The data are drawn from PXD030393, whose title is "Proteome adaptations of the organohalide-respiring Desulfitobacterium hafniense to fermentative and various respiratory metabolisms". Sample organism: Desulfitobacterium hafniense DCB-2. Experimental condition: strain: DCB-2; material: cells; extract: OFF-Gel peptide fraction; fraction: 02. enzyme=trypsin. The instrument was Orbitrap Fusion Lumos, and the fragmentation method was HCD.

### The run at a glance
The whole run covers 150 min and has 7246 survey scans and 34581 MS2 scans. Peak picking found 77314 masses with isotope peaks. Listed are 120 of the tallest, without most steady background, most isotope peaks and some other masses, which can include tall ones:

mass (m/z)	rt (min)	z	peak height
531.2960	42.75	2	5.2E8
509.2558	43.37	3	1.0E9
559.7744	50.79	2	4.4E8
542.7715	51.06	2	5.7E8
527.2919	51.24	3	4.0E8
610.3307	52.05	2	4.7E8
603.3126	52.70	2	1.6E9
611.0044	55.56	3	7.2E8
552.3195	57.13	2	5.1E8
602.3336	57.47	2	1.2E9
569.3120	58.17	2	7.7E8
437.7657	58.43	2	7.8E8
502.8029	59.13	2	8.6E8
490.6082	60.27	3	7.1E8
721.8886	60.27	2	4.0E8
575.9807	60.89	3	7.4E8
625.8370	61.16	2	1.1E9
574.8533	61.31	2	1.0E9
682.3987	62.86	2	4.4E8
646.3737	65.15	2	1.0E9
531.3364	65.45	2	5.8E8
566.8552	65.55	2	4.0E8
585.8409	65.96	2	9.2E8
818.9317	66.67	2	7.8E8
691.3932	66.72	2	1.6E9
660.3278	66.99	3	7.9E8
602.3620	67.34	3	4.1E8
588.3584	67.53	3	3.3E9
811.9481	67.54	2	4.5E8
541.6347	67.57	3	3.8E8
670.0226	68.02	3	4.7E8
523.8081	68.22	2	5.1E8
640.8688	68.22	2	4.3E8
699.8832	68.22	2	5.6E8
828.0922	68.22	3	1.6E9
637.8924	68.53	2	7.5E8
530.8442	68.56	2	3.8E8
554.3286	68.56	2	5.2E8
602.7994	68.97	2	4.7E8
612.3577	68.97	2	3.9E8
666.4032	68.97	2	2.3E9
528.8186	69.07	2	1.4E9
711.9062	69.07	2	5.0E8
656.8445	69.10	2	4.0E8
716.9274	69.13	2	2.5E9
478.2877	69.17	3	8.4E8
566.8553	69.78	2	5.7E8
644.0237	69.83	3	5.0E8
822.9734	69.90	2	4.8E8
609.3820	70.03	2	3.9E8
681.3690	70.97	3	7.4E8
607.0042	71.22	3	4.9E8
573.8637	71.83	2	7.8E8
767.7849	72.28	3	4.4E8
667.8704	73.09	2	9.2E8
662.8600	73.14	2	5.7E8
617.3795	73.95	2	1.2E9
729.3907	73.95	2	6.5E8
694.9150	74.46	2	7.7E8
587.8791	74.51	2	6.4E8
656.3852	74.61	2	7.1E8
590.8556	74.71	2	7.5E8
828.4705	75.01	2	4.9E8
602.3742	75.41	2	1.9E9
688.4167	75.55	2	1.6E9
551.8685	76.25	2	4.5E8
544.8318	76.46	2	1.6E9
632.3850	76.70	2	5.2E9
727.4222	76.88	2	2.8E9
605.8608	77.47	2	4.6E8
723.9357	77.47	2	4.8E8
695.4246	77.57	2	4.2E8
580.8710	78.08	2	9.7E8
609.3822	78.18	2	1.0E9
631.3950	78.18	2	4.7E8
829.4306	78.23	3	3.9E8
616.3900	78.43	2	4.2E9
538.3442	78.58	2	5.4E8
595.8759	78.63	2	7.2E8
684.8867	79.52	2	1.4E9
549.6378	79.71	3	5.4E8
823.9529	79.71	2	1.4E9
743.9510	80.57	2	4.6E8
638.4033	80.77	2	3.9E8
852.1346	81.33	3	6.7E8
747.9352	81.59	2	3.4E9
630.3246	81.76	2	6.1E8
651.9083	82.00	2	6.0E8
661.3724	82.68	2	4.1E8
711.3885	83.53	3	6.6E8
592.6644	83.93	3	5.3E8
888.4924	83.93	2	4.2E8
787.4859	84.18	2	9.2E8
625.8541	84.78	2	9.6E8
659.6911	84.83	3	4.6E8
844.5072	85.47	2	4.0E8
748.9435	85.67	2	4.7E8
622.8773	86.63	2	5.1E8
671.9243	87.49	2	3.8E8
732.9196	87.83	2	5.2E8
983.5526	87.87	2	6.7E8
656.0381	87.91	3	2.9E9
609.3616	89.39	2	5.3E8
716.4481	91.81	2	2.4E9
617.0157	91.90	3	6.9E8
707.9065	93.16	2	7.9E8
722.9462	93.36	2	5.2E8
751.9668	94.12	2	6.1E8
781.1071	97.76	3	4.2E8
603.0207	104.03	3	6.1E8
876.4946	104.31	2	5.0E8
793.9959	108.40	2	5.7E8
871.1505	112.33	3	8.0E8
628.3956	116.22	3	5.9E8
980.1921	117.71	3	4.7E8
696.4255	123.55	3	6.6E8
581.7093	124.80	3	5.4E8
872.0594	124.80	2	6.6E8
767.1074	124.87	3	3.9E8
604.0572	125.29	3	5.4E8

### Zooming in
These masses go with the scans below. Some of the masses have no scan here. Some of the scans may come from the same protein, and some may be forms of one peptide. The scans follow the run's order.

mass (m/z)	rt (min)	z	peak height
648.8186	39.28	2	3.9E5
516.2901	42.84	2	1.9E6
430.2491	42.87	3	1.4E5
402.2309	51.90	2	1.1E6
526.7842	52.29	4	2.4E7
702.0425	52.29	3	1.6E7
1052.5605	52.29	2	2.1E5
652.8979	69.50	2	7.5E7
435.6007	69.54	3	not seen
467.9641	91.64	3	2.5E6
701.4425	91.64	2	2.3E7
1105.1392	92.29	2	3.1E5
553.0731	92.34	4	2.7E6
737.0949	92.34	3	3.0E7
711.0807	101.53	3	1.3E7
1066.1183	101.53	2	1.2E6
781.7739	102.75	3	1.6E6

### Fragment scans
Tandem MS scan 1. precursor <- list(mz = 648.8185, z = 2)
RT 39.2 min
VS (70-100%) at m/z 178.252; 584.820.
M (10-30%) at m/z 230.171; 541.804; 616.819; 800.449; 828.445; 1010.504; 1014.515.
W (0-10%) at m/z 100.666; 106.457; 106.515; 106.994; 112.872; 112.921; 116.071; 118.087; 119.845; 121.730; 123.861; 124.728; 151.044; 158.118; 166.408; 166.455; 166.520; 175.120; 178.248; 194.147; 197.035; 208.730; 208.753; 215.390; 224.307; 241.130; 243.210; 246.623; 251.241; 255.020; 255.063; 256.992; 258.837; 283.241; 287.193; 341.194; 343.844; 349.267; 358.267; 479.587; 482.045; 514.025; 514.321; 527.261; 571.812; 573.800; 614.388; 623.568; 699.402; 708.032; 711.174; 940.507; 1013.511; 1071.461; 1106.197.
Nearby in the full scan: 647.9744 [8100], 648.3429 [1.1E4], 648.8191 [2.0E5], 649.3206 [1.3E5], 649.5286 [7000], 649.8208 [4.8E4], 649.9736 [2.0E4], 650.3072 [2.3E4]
Candidates, best first:
#1 (tmt)-GVQQGEM(ox)M(ox)R (confidence 90%)
From: Dihydroorotase (pyrC, B8FT12)
Annotation:
175.12 → y(1)+
230.17 → intact tag
287.19 → b(1)+
358.27 → a(2)+
514.32 → b(3)+
616.82 → p-CH4SO++
699.40 → b(5)+
800.45 → a(6)+
828.45 → b(6)+

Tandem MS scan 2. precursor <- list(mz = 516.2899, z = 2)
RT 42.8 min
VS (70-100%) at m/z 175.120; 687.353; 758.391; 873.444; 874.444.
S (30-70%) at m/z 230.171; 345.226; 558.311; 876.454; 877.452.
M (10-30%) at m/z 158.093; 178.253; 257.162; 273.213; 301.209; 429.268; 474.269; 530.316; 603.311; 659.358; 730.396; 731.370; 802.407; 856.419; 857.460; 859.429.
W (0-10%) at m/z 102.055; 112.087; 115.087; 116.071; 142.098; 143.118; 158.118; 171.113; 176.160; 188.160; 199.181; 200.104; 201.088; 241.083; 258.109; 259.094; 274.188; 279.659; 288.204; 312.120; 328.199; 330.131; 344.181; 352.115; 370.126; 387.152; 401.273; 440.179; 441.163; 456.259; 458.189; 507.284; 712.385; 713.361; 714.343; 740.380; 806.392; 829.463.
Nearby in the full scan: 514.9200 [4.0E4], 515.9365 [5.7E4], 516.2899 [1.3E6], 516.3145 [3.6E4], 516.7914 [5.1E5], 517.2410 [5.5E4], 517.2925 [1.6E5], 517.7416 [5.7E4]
Candidates, best first:
#1 (tmt)-AQEEAVR (confidence 99%)
From: DUF4116 domain-containing protein (Dhaf_2043, B8FRU2)
Annotation:
102.06 → imm(E)
112.09 → imm(R-NH3)
143.12 → internal AV-CO
158.09 → y(1)-NH3+
171.11 → internal AV
175.12 → y(1)+
201.09 → internal EA
230.17 → intact tag
241.08 → internal EE-H2O
257.16 → y(2)-NH3+
258.11 → internal QE
259.09 → internal EE
273.21 → a(1)+
274.19 → y(2)+
301.21 → b(1)+
312.12 → internal EEA-H2O
328.20 → y(3)-NH3+
330.13 → internal EEA
345.23 → y(3)+
387.15 → internal QEE
401.27 → a(2)+
429.27 → b(2)+
456.26 → y(4)-H2O+
458.19 → internal QEEA
474.27 → y(4)+
507.28 → p-H2O++
530.32 → a(3)+
558.31 → b(3)+
603.31 → y(5)+
659.36 → a(4)+
687.35 → b(4)+
713.36 → y(6)-H2O+
714.34 → y(6)-NH3+
730.40 → a(5)+
731.37 → y(6)+
740.38 → b(5)-H2O+
758.39 → b(5)+
829.46 → a(6)+
857.46 → b(6)+

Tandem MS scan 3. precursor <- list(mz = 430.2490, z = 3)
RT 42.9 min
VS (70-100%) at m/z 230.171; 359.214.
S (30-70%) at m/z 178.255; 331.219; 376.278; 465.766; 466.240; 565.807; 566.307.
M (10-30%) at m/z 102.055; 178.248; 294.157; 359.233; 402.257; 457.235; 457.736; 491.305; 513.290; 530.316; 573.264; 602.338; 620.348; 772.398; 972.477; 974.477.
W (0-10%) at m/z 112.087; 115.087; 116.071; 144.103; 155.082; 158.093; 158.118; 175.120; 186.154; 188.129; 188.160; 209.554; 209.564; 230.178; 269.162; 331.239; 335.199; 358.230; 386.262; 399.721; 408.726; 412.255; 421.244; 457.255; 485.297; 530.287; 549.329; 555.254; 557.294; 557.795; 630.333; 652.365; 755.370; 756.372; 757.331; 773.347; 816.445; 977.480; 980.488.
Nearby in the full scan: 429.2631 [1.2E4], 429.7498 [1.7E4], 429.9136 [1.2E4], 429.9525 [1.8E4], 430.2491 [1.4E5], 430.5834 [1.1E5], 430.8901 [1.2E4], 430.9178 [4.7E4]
Candidates, best first:
#1 (tmt)-EPGREDK(tmt) (confidence 80%)
From: Dihydroorotase (pyrC, B8FT12), if the peptide is right
Annotation:
102.06 → imm(E)
112.09 → imm(R-NH3)
230.17 → intact tag
331.22 → a(1)+
335.20 → b(4)++
359.21 → b(1)+
376.28 → y(1)+
399.72 → b(5)++
408.73 → y(5)-NH3++
457.24 → b(6)++
457.26 → y(6)-NH3++
465.77 → y(6)++
485.30 → a(3)+
491.31 → y(2)+
513.29 → b(3)+
555.25 → internal PGRED
602.34 → y(3)-H2O+
620.35 → y(3)+
652.37 → b(4)-NH3+
816.45 → y(5)-NH3+

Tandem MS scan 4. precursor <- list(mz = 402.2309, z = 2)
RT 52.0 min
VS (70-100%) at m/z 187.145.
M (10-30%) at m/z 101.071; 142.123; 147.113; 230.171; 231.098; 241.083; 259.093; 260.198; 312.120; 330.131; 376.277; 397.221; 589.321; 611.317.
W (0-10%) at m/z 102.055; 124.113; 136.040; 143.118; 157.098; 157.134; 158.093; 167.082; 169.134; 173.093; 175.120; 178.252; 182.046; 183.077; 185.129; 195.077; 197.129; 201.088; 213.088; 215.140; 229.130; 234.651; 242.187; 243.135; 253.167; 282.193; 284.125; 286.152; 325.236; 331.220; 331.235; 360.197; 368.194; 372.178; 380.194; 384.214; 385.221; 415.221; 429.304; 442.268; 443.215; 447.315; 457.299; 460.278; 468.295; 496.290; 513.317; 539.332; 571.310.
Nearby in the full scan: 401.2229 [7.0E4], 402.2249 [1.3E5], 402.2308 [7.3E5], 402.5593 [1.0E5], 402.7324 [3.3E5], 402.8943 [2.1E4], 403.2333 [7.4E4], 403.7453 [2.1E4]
Candidates, best first: no reliable match

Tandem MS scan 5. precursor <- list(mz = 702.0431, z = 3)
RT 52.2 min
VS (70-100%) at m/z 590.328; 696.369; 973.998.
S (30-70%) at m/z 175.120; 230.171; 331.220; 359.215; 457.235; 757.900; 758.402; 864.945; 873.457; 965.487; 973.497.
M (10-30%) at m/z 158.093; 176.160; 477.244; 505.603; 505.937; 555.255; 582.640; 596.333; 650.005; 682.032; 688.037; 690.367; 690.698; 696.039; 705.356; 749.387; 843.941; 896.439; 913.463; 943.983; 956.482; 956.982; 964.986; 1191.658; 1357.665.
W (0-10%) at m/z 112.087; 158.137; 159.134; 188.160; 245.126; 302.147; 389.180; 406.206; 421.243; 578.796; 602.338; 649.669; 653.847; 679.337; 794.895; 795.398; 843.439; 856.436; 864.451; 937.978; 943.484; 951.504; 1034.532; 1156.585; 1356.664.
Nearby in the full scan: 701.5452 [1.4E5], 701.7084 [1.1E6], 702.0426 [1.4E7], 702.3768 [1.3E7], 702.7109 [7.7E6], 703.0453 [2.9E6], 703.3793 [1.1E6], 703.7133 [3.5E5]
Candidates, best first:
#1 (tmt)-EPGREDK(tmt)EDIASGSR (confidence 99%)
From: Dihydroorotase (pyrC, B8FT12)
Annotation:
112.09 → imm(R-NH3)
158.09 → y(1)-NH3+
175.12 → y(1)+
230.17 → intact tag
245.13 → y(2)-NH3+
302.15 → y(3)-NH3+
331.22 → a(1)+
359.22 → b(1)+
389.18 → y(4)-NH3+
406.21 → y(4)+
457.24 → b(6)++
477.24 → y(5)+
555.26 → internal PGRED
582.64 → y(14)+++
590.33 → y(6)+
596.33 → y(9)++
602.34 → internal EDK(tmt)
653.85 → y(10)++
696.04 → p-H2O+++
696.37 → p-NH3+++
705.36 → y(7)+
749.39 → b(9)-NH3++
757.90 → b(9)++
758.40 → b(9)++ isotope
864.45 → y(14)-H2O++
864.95 → y(14)-NH3++
873.46 → y(14)++
896.44 → b(6)-NH3+
913.46 → b(6)+
1191.66 → y(9)+

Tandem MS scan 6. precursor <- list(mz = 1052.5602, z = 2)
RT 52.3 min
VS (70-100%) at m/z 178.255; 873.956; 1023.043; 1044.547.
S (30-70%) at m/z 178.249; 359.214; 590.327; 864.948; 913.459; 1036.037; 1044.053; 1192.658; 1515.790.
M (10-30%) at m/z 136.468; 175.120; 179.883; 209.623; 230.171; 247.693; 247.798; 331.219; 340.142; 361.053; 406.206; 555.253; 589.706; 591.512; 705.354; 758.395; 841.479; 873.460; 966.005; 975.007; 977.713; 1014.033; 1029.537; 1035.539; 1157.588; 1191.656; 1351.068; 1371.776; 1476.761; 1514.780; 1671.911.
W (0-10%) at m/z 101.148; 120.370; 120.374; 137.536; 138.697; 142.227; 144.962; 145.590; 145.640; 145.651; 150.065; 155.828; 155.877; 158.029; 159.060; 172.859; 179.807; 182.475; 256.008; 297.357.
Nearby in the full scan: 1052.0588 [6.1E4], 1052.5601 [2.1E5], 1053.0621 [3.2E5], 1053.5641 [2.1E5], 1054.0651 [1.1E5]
Same neutral mass as scan 5, at another charge and at about the same time. Shared peaks include that scan's b(1)+, b(6)+, y(1)+, y(4)+, y(6)+, y(7)+, y(9)+ and y(14)++.
Candidates, best first:
#1 (tmt)-EPGREDK(tmt)EDIASGSR (confidence 90%)
From: Dihydroorotase (pyrC, B8FT12)
Annotation:
175.12 → y(1)+
230.17 → intact tag
331.22 → a(1)+
359.21 → b(1)+
406.21 → y(4)+
555.25 → internal PGRED
590.33 → y(6)+
705.35 → y(7)+
864.95 → y(14)-NH3++
873.46 → y(14)++
913.46 → b(6)+
1044.05 → p-NH3++
1191.66 → y(9)+
1514.78 → b(9)+

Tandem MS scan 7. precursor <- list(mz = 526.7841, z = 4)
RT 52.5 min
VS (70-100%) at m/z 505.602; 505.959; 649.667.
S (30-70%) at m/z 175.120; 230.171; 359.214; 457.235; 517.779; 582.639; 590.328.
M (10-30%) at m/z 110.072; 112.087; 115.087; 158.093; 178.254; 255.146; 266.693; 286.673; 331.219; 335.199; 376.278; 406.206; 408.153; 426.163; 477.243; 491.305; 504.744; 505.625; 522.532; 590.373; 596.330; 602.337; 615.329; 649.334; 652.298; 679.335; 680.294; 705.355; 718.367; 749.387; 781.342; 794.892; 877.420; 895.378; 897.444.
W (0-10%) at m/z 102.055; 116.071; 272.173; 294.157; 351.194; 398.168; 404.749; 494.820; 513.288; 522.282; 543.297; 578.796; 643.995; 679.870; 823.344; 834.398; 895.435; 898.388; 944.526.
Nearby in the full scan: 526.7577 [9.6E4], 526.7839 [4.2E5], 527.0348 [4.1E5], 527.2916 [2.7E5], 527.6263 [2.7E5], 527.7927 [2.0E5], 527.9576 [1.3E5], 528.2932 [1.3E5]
The same neutral mass as scan 5, at another charge and at about the same time. Recurring here: that scan's b(6)++, y(1)+, y(4)+, y(5)+, y(6)+, y(7)+, y(9)++ and y(14)+++.
Candidates, best first:
#1 (tmt)-EPGREDK(tmt)EDIASGSR (confidence 99%)
From: Dihydroorotase (pyrC, B8FT12)
Annotation:
102.06 → imm(E)
112.09 → imm(R-NH3)
158.09 → y(1)-NH3+
175.12 → y(1)+
230.17 → intact tag
331.22 → a(1)+
335.20 → b(4)++
359.21 → b(1)+
406.21 → y(4)+
457.24 → b(6)++
477.24 → y(5)+
505.60 → b(9)+++
513.29 → b(3)+
522.28 → p-H2O++++
522.53 → p-NH3++++
543.30 → b(10)+++
582.64 → y(14)+++
590.33 → y(6)+
596.33 → y(9)++
602.34 → internal EDK(tmt)
705.36 → y(7)+
718.37 → y(11)++
749.39 → b(9)-NH3++
834.40 → y(8)+

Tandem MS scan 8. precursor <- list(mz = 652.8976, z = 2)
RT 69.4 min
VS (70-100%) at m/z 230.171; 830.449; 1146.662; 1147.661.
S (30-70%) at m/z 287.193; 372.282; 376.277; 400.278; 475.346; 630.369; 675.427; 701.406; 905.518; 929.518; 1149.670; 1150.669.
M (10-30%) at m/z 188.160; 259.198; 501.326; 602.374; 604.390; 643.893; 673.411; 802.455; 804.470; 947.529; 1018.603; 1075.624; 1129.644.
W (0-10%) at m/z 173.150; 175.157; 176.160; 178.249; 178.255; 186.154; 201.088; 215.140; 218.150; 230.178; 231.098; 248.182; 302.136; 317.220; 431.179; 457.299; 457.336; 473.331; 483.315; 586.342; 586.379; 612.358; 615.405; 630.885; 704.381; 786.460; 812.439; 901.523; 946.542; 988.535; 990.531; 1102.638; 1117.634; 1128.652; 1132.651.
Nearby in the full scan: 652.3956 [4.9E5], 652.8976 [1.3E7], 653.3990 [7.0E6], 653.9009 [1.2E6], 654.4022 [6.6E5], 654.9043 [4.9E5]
Candidates, best first:
#1 (tmt)-GLTEAEVK(tmt) (confidence 99%)
From: Dihydroorotase (pyrC, B8FT12)
Annotation:
201.09 → internal EA
215.14 → internal LT
230.17 → intact tag
231.10 → internal TE
259.20 → a(1)+
287.19 → b(1)+
302.14 → internal TEA
372.28 → a(2)+
376.28 → y(1)+
400.28 → b(2)+
431.18 → internal TEAE
457.34 → y(2)-H2O+
473.33 → a(3)+
475.35 → y(2)+
483.32 → b(3)-H2O+
501.33 → b(3)+
586.38 → y(3)-H2O+
602.37 → a(4)+
604.39 → y(3)+
612.36 → b(4)-H2O+
630.37 → b(4)+
643.89 → p-H2O++
673.41 → a(5)+
675.43 → y(4)+
701.41 → b(5)+
786.46 → y(5)-H2O+
802.46 → a(6)+
804.47 → y(5)+
812.44 → b(6)-H2O+
830.45 → b(6)+
901.52 → a(7)+
905.52 → y(6)+
929.52 → b(7)+
1018.60 → y(7)+

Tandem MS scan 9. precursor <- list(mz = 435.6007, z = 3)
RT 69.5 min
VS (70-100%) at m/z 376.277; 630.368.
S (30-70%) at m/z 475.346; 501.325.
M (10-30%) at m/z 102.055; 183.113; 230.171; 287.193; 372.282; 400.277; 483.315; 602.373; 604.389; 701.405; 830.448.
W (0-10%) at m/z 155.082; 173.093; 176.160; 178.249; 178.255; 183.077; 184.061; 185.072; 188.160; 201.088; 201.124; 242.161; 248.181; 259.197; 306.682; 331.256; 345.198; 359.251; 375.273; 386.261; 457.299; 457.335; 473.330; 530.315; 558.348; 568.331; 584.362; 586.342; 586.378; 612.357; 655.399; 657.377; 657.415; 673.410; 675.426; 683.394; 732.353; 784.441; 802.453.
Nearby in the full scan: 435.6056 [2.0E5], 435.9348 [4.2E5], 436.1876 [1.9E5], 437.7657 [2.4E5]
The same neutral mass as scan 8, at another charge and at about the same time. Recurring here: that scan's b(3)+, b(4)+, b(5)+, b(6)+, y(1)+, y(2)+, y(3)+ and y(4)+.
Candidates, best first:
#1 (tmt)-GLTEAEVK(tmt) (confidence 99%)
From: Dihydroorotase (pyrC, B8FT12)
Annotation:
102.06 → imm(E)
173.09 → internal EA-CO
183.08 → internal EA-H2O
201.09 → internal EA
230.17 → intact tag
259.20 → a(1)+
287.19 → b(1)+
359.25 → y(1)-NH3+
372.28 → a(2)+
376.28 → y(1)+
400.28 → b(2)+
457.34 → y(2)-H2O+
473.33 → a(3)+
475.35 → y(2)+
483.32 → b(3)-H2O+
501.33 → b(3)+
586.38 → y(3)-H2O+
602.37 → a(4)+
604.39 → y(3)+
612.36 → b(4)-H2O+
630.37 → b(4)+
657.42 → y(4)-H2O+
673.41 → a(5)+
675.43 → y(4)+
683.39 → b(5)-H2O+
701.41 → b(5)+
802.45 → a(6)+
830.45 → b(6)+

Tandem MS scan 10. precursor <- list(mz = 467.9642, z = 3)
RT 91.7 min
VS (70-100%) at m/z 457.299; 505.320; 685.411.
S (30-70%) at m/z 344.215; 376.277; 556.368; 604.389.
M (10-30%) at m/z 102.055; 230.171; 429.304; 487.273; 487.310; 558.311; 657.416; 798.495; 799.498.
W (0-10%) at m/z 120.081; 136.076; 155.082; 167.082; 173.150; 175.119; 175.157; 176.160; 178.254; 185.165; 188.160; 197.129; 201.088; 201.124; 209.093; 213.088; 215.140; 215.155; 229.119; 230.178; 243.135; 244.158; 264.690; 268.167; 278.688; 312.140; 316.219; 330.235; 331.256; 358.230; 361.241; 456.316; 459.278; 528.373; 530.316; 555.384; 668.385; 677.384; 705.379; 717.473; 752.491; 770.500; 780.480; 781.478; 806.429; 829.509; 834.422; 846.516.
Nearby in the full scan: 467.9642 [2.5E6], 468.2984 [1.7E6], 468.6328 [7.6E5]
Candidates, best first:
#1 (tmt)-NIVEIVEK(tmt) (confidence 99%)
From: Endonuclease MutS2 (mutS2, B8G0M9)
Annotation:
102.06 → imm(E)
201.12 → internal VE-CO
215.14 → internal EI-CO
229.12 → internal VE
230.17 → intact tag
243.14 → internal EI
244.16 → y(2)-H2O++
316.22 → a(1)+
344.22 → b(1)+
376.28 → y(1)+
429.30 → a(2)+
457.30 → b(2)+
487.31 → y(2)-H2O+
505.32 → y(2)+
528.37 → a(3)+
556.37 → b(3)+
604.39 → y(3)+
657.42 → a(4)+
668.39 → b(4)-NH3+
685.41 → b(4)+
717.47 → y(4)+
770.50 → a(5)+
780.48 → b(5)-H2O+
798.50 → b(5)+
799.50 → b(5)+ isotope
846.52 → y(5)+

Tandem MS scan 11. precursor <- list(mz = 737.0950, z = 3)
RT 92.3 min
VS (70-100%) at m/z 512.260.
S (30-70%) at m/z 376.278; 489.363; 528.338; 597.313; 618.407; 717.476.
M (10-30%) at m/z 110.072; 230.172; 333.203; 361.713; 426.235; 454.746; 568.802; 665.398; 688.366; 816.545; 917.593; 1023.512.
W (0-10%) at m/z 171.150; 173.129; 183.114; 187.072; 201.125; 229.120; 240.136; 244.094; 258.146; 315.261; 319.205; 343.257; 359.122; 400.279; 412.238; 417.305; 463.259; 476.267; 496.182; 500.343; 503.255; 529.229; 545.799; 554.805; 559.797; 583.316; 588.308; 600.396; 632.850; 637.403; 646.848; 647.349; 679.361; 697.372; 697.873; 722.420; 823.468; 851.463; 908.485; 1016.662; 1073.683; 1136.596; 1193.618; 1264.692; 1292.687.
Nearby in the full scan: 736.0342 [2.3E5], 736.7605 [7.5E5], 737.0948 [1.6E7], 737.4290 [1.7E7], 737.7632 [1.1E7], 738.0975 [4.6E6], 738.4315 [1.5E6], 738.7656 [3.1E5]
Candidates, best first:
#1 (tmt)-LGQHGEGDLGVTVVELK(tmt) (confidence 99%)
From: Endonuclease MutS2 (mutS2, B8G0M9)
Annotation:
110.07 → imm(H)
173.13 → internal VT-CO
183.11 → internal VT-H2O
187.07 → internal GE
201.13 → internal VT
229.12 → internal DL
230.17 → intact tag
240.14 → internal GVT-H2O
244.09 → internal GEG
258.15 → internal GVT
315.26 → a(1)+
333.20 → b(4)++
343.26 → b(1)+
359.12 → internal GEGD
361.71 → b(5)++
376.28 → y(1)+
400.28 → b(2)+
426.24 → b(6)++
454.75 → b(7)++
489.36 → y(2)+
500.34 → a(3)+
503.26 → b(8)-H2O++
512.26 → b(8)++
528.34 → b(3)+
559.80 → b(9)-H2O++
568.80 → b(9)++
588.31 → b(10)-H2O++
597.31 → b(10)++
600.40 → y(3)-H2O+
618.41 → y(3)+
637.40 → a(4)+
646.85 → b(11)++
647.35 → b(11)++ isotope
665.40 → b(4)+
688.37 → b(12)-H2O++
697.37 → b(12)++
697.87 → b(12)++ isotope
717.48 → y(4)+
722.42 → b(5)+
816.55 → y(5)+
823.47 → a(6)+
851.46 → b(6)+
908.49 → b(7)+
917.59 → y(6)+
1016.66 → y(7)+
1023.51 → b(8)+
1073.68 → y(8)+
1136.60 → b(9)+
1193.62 → b(10)+
1264.69 → a(11)+
1292.69 → b(11)+

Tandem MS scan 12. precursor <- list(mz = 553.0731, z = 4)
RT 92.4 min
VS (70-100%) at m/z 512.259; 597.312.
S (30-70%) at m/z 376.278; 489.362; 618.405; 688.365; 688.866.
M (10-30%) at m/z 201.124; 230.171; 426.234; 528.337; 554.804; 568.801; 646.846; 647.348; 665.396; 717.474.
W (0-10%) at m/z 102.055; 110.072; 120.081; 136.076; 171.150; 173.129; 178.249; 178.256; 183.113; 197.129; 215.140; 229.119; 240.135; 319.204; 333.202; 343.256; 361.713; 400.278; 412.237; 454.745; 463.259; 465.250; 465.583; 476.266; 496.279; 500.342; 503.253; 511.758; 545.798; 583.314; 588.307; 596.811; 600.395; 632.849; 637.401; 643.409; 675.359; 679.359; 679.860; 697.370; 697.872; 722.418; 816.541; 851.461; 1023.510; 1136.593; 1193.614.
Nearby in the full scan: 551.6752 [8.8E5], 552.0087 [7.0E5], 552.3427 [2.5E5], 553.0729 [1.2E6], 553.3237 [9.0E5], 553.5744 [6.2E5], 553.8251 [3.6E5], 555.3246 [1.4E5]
Same neutral mass as scan 11, in a different charge state and at about the same time. Shared peaks include that scan's b(10)++, b(11)++, b(12)++, y(1)+, y(2)+, y(3)+, y(4)+ and y(5)+.
Candidates, best first:
#1 (tmt)-LGQHGEGDLGVTVVELK(tmt) (confidence 99%)
From: Endonuclease MutS2 (mutS2, B8G0M9)
Annotation:
102.06 → imm(E)
110.07 → imm(H)
173.13 → internal VT-CO
183.11 → internal VT-H2O
201.12 → internal VT
229.12 → internal DL
230.17 → intact tag
333.20 → b(4)++
343.26 → b(1)+
361.71 → b(5)++
376.28 → y(1)+
400.28 → b(2)+
426.23 → b(6)++
454.75 → b(7)++
489.36 → y(2)+
500.34 → a(3)+
503.25 → b(8)-H2O++
512.26 → b(8)++
528.34 → b(3)+
568.80 → b(9)++
588.31 → b(10)-H2O++
597.31 → b(10)++
600.40 → y(3)-H2O+
618.41 → y(3)+
637.40 → a(4)+
646.85 → b(11)++
647.35 → b(11)++ isotope
665.40 → b(4)+
688.37 → b(12)-H2O++
688.87 → b(12)-H2O++ isotope
697.37 → b(12)++
697.87 → b(12)++ isotope
717.47 → y(4)+
722.42 → b(5)+
816.54 → y(5)+
851.46 → b(6)+
1023.51 → b(8)+
1136.59 → b(9)+
1193.61 → b(10)+

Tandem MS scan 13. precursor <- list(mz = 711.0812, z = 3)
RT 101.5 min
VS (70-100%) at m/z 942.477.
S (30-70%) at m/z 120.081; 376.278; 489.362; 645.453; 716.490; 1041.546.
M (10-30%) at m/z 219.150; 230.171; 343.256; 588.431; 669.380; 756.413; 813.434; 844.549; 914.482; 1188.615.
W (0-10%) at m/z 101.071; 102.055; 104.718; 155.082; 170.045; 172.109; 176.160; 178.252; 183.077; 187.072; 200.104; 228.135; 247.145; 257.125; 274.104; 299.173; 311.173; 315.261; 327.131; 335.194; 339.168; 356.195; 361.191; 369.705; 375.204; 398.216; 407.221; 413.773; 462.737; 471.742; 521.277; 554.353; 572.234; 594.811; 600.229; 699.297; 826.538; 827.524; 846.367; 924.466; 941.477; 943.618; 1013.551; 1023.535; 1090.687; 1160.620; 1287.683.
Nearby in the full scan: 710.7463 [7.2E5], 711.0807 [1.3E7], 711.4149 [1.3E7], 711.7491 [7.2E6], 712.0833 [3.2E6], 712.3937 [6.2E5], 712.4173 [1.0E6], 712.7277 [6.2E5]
Candidates, best first:
#1 (tmt)-LPNDSGEVFVQAGVIK(tmt) (confidence 99%)
From: Endonuclease MutS2 (mutS2, B8G0M9)
Annotation:
101.07 → imm(Q)
102.06 → imm(E)
120.08 → imm(F)
172.11 → internal QA-CO
187.07 → internal GE
200.10 → internal QA
219.15 → internal VF-CO
228.14 → internal VQ
230.17 → intact tag
247.15 → internal VF
257.13 → internal QAG
274.10 → internal SGE
299.17 → internal VQA
315.26 → a(1)+
327.13 → internal PND
343.26 → b(1)+
356.20 → internal VQAG
375.20 → internal FVQ
376.28 → y(1)+
489.36 → y(2)+
554.35 → b(3)+
588.43 → y(3)+
600.23 → internal PNDSGE
645.45 → y(4)+
669.38 → b(4)+
716.49 → y(5)+
756.41 → b(5)+
813.43 → b(6)+
827.52 → y(6)-NH3+
844.55 → y(6)+
914.48 → a(7)+
924.47 → b(7)-H2O+
942.48 → b(7)+
943.62 → y(7)+
1013.55 → a(8)+
1023.54 → b(8)-H2O+
1041.55 → b(8)+
1090.69 → y(8)+
1160.62 → a(9)+
1188.62 → b(9)+
1287.68 → b(10)+

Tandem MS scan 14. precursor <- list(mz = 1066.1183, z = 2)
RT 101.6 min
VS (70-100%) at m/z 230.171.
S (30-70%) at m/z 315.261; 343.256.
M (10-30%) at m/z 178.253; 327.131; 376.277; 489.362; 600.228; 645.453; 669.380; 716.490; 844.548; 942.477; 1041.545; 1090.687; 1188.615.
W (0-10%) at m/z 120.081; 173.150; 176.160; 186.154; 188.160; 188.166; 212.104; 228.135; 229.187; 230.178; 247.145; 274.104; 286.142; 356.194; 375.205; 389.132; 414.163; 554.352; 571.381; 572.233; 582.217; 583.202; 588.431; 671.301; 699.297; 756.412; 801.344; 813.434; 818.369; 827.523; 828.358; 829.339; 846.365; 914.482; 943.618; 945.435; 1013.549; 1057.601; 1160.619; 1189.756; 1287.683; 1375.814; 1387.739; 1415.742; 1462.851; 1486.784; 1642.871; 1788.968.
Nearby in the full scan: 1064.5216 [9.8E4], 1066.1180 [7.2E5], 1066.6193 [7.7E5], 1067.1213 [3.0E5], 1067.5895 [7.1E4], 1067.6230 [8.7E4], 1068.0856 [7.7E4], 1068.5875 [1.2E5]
Same neutral mass as scan 13, in a different charge state and at about the same time. The peaks in common include scan 13's y(1)+, y(2)+, y(3)+, y(4)+, y(5)+, y(6)+, y(7)+ and y(8)+.
Candidates, best first:
#1 (tmt)-LPNDSGEVFVQAGVIK(tmt) (confidence 99%)
From: Endonuclease MutS2 (mutS2, B8G0M9)
Annotation:
120.08 → imm(F)
212.10 → internal PN
228.14 → internal VQ
230.17 → intact tag
247.15 → internal VF
274.10 → internal SGE
286.14 → internal GEV
315.26 → a(1)+
327.13 → internal PND
343.26 → b(1)+
356.19 → internal VQAG
375.21 → internal FVQ
376.28 → y(1)+
389.13 → internal DSGE
414.16 → internal PNDS
489.36 → y(2)+
554.35 → b(3)+
588.43 → y(3)+
600.23 → internal PNDSGE
645.45 → y(4)+
669.38 → b(4)+
716.49 → y(5)+
756.41 → b(5)+
813.43 → b(6)+
827.52 → y(6)-NH3+
844.55 → y(6)+
914.48 → a(7)+
942.48 → b(7)+
943.62 → y(7)+
1013.55 → a(8)+
1041.55 → b(8)+
1057.60 → p-NH3++
1090.69 → y(8)+
1160.62 → a(9)+
1188.62 → b(9)+
1189.76 → y(9)+
1287.68 → b(10)+
1375.81 → y(11)+
1387.74 → a(11)+
1415.74 → b(11)+
1462.85 → y(12)+
1486.78 → b(12)+
1642.87 → b(14)+
1788.97 → y(15)+

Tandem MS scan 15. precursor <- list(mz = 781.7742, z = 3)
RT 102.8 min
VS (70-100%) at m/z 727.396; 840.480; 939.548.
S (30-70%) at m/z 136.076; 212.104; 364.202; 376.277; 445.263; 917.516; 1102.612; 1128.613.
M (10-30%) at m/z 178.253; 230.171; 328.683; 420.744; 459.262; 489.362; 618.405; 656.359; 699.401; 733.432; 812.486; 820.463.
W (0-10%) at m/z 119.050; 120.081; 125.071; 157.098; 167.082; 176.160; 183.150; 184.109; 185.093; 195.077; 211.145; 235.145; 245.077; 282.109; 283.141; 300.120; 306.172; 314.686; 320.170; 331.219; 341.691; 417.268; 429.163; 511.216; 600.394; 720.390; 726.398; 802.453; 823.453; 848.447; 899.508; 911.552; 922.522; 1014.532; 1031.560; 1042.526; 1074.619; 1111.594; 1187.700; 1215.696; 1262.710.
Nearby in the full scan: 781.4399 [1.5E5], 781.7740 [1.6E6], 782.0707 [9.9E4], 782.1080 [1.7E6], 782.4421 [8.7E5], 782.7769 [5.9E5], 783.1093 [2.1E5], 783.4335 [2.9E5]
Candidates, best first:
#1 (tmt)-TNPNALVYIPNPSDELK(tmt) (confidence 99%)
From: DUF4116 domain-containing protein (Dhaf_2043, B8FRU2)
Annotation:
136.08 → imm(Y)
157.10 → internal PS-CO
167.08 → internal PS-H2O
183.15 → internal IP-CO
184.11 → internal NP-CO
185.09 → internal PS
211.15 → internal IP
212.10 → internal NP
230.17 → intact tag
245.08 → internal DE
282.11 → internal PSD-H2O
283.14 → internal PNA
300.12 → internal PSD
331.22 → b(1)+
376.28 → y(1)+
417.27 → a(2)+
429.16 → internal PSDE
445.26 → b(2)+
459.26 → y(6)++
489.36 → y(2)+
511.22 → internal PNPSD
600.39 → y(3)-H2O+
618.41 → y(3)+
656.36 → b(4)+
699.40 → a(5)+
727.40 → b(5)+
733.43 → y(4)+
802.45 → y(5)-H2O+
812.49 → a(6)+
820.46 → y(5)+
823.45 → b(6)-NH3+
840.48 → b(6)+
899.51 → y(6)-H2O+
911.55 → a(7)+
917.52 → y(6)+
922.52 → b(7)-NH3+
939.55 → b(7)+
1014.53 → y(7)-NH3+
1031.56 → y(7)+
1074.62 → a(8)+
1102.61 → b(8)+
1111.59 → y(8)-NH3+
1128.61 → y(8)+
1187.70 → a(9)+
1215.70 → b(9)+

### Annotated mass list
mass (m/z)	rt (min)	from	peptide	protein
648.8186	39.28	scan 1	(tmt)-GVQQGEM(ox)M(ox)R	pyrC
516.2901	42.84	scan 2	(tmt)-AQEEAVR	DUF4116 domain-containing protein (B8FRU2)
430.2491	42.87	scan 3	(tmt)-EPGREDK(tmt) (uncertain)	pyrC, if the peptide is right
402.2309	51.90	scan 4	unknown	-
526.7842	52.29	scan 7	(tmt)-EPGREDK(tmt)EDIASGSR	pyrC
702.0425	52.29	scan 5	(tmt)-EPGREDK(tmt)EDIASGSR	pyrC
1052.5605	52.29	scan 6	(tmt)-EPGREDK(tmt)EDIASGSR	pyrC
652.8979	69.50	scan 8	(tmt)-GLTEAEVK(tmt)	pyrC
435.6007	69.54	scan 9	(tmt)-GLTEAEVK(tmt)	pyrC
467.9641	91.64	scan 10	(tmt)-NIVEIVEK(tmt)	mutS2
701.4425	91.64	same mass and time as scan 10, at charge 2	(tmt)-NIVEIVEK(tmt)	mutS2
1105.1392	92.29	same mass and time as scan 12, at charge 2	(tmt)-LGQHGEGDLGVTVVELK(tmt)	mutS2
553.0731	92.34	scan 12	(tmt)-LGQHGEGDLGVTVVELK(tmt)	mutS2
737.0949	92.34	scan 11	(tmt)-LGQHGEGDLGVTVVELK(tmt)	mutS2
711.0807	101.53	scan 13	(tmt)-LPNDSGEVFVQAGVIK(tmt)	mutS2
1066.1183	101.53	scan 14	(tmt)-LPNDSGEVFVQAGVIK(tmt)	mutS2
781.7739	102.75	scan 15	(tmt)-TNPNALVYIPNPSDELK(tmt)	DUF4116 domain-containing protein (B8FRU2)

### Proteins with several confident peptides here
- Scans 1, 5, 6, 7, 8 and 9: 3 peptides of Dihydroorotase (pyrC, B8FT12). These scans cover residues 35-42, 73-87 and 163-171 of its 434 residues. Scan 3 may belong here too.
- Scans 2 and 15: 2 peptides of DUF4116 domain-containing protein (Dhaf_2043, B8FRU2). These scans cover residues 12-28 and 137-143 of its 266 residues.
- Scans 10, 11, 12, 13 and 14: 3 peptides of Endonuclease MutS2 (mutS2, B8G0M9). These scans cover residues 396-403, 658-673 and 773-789 of its 789 residues.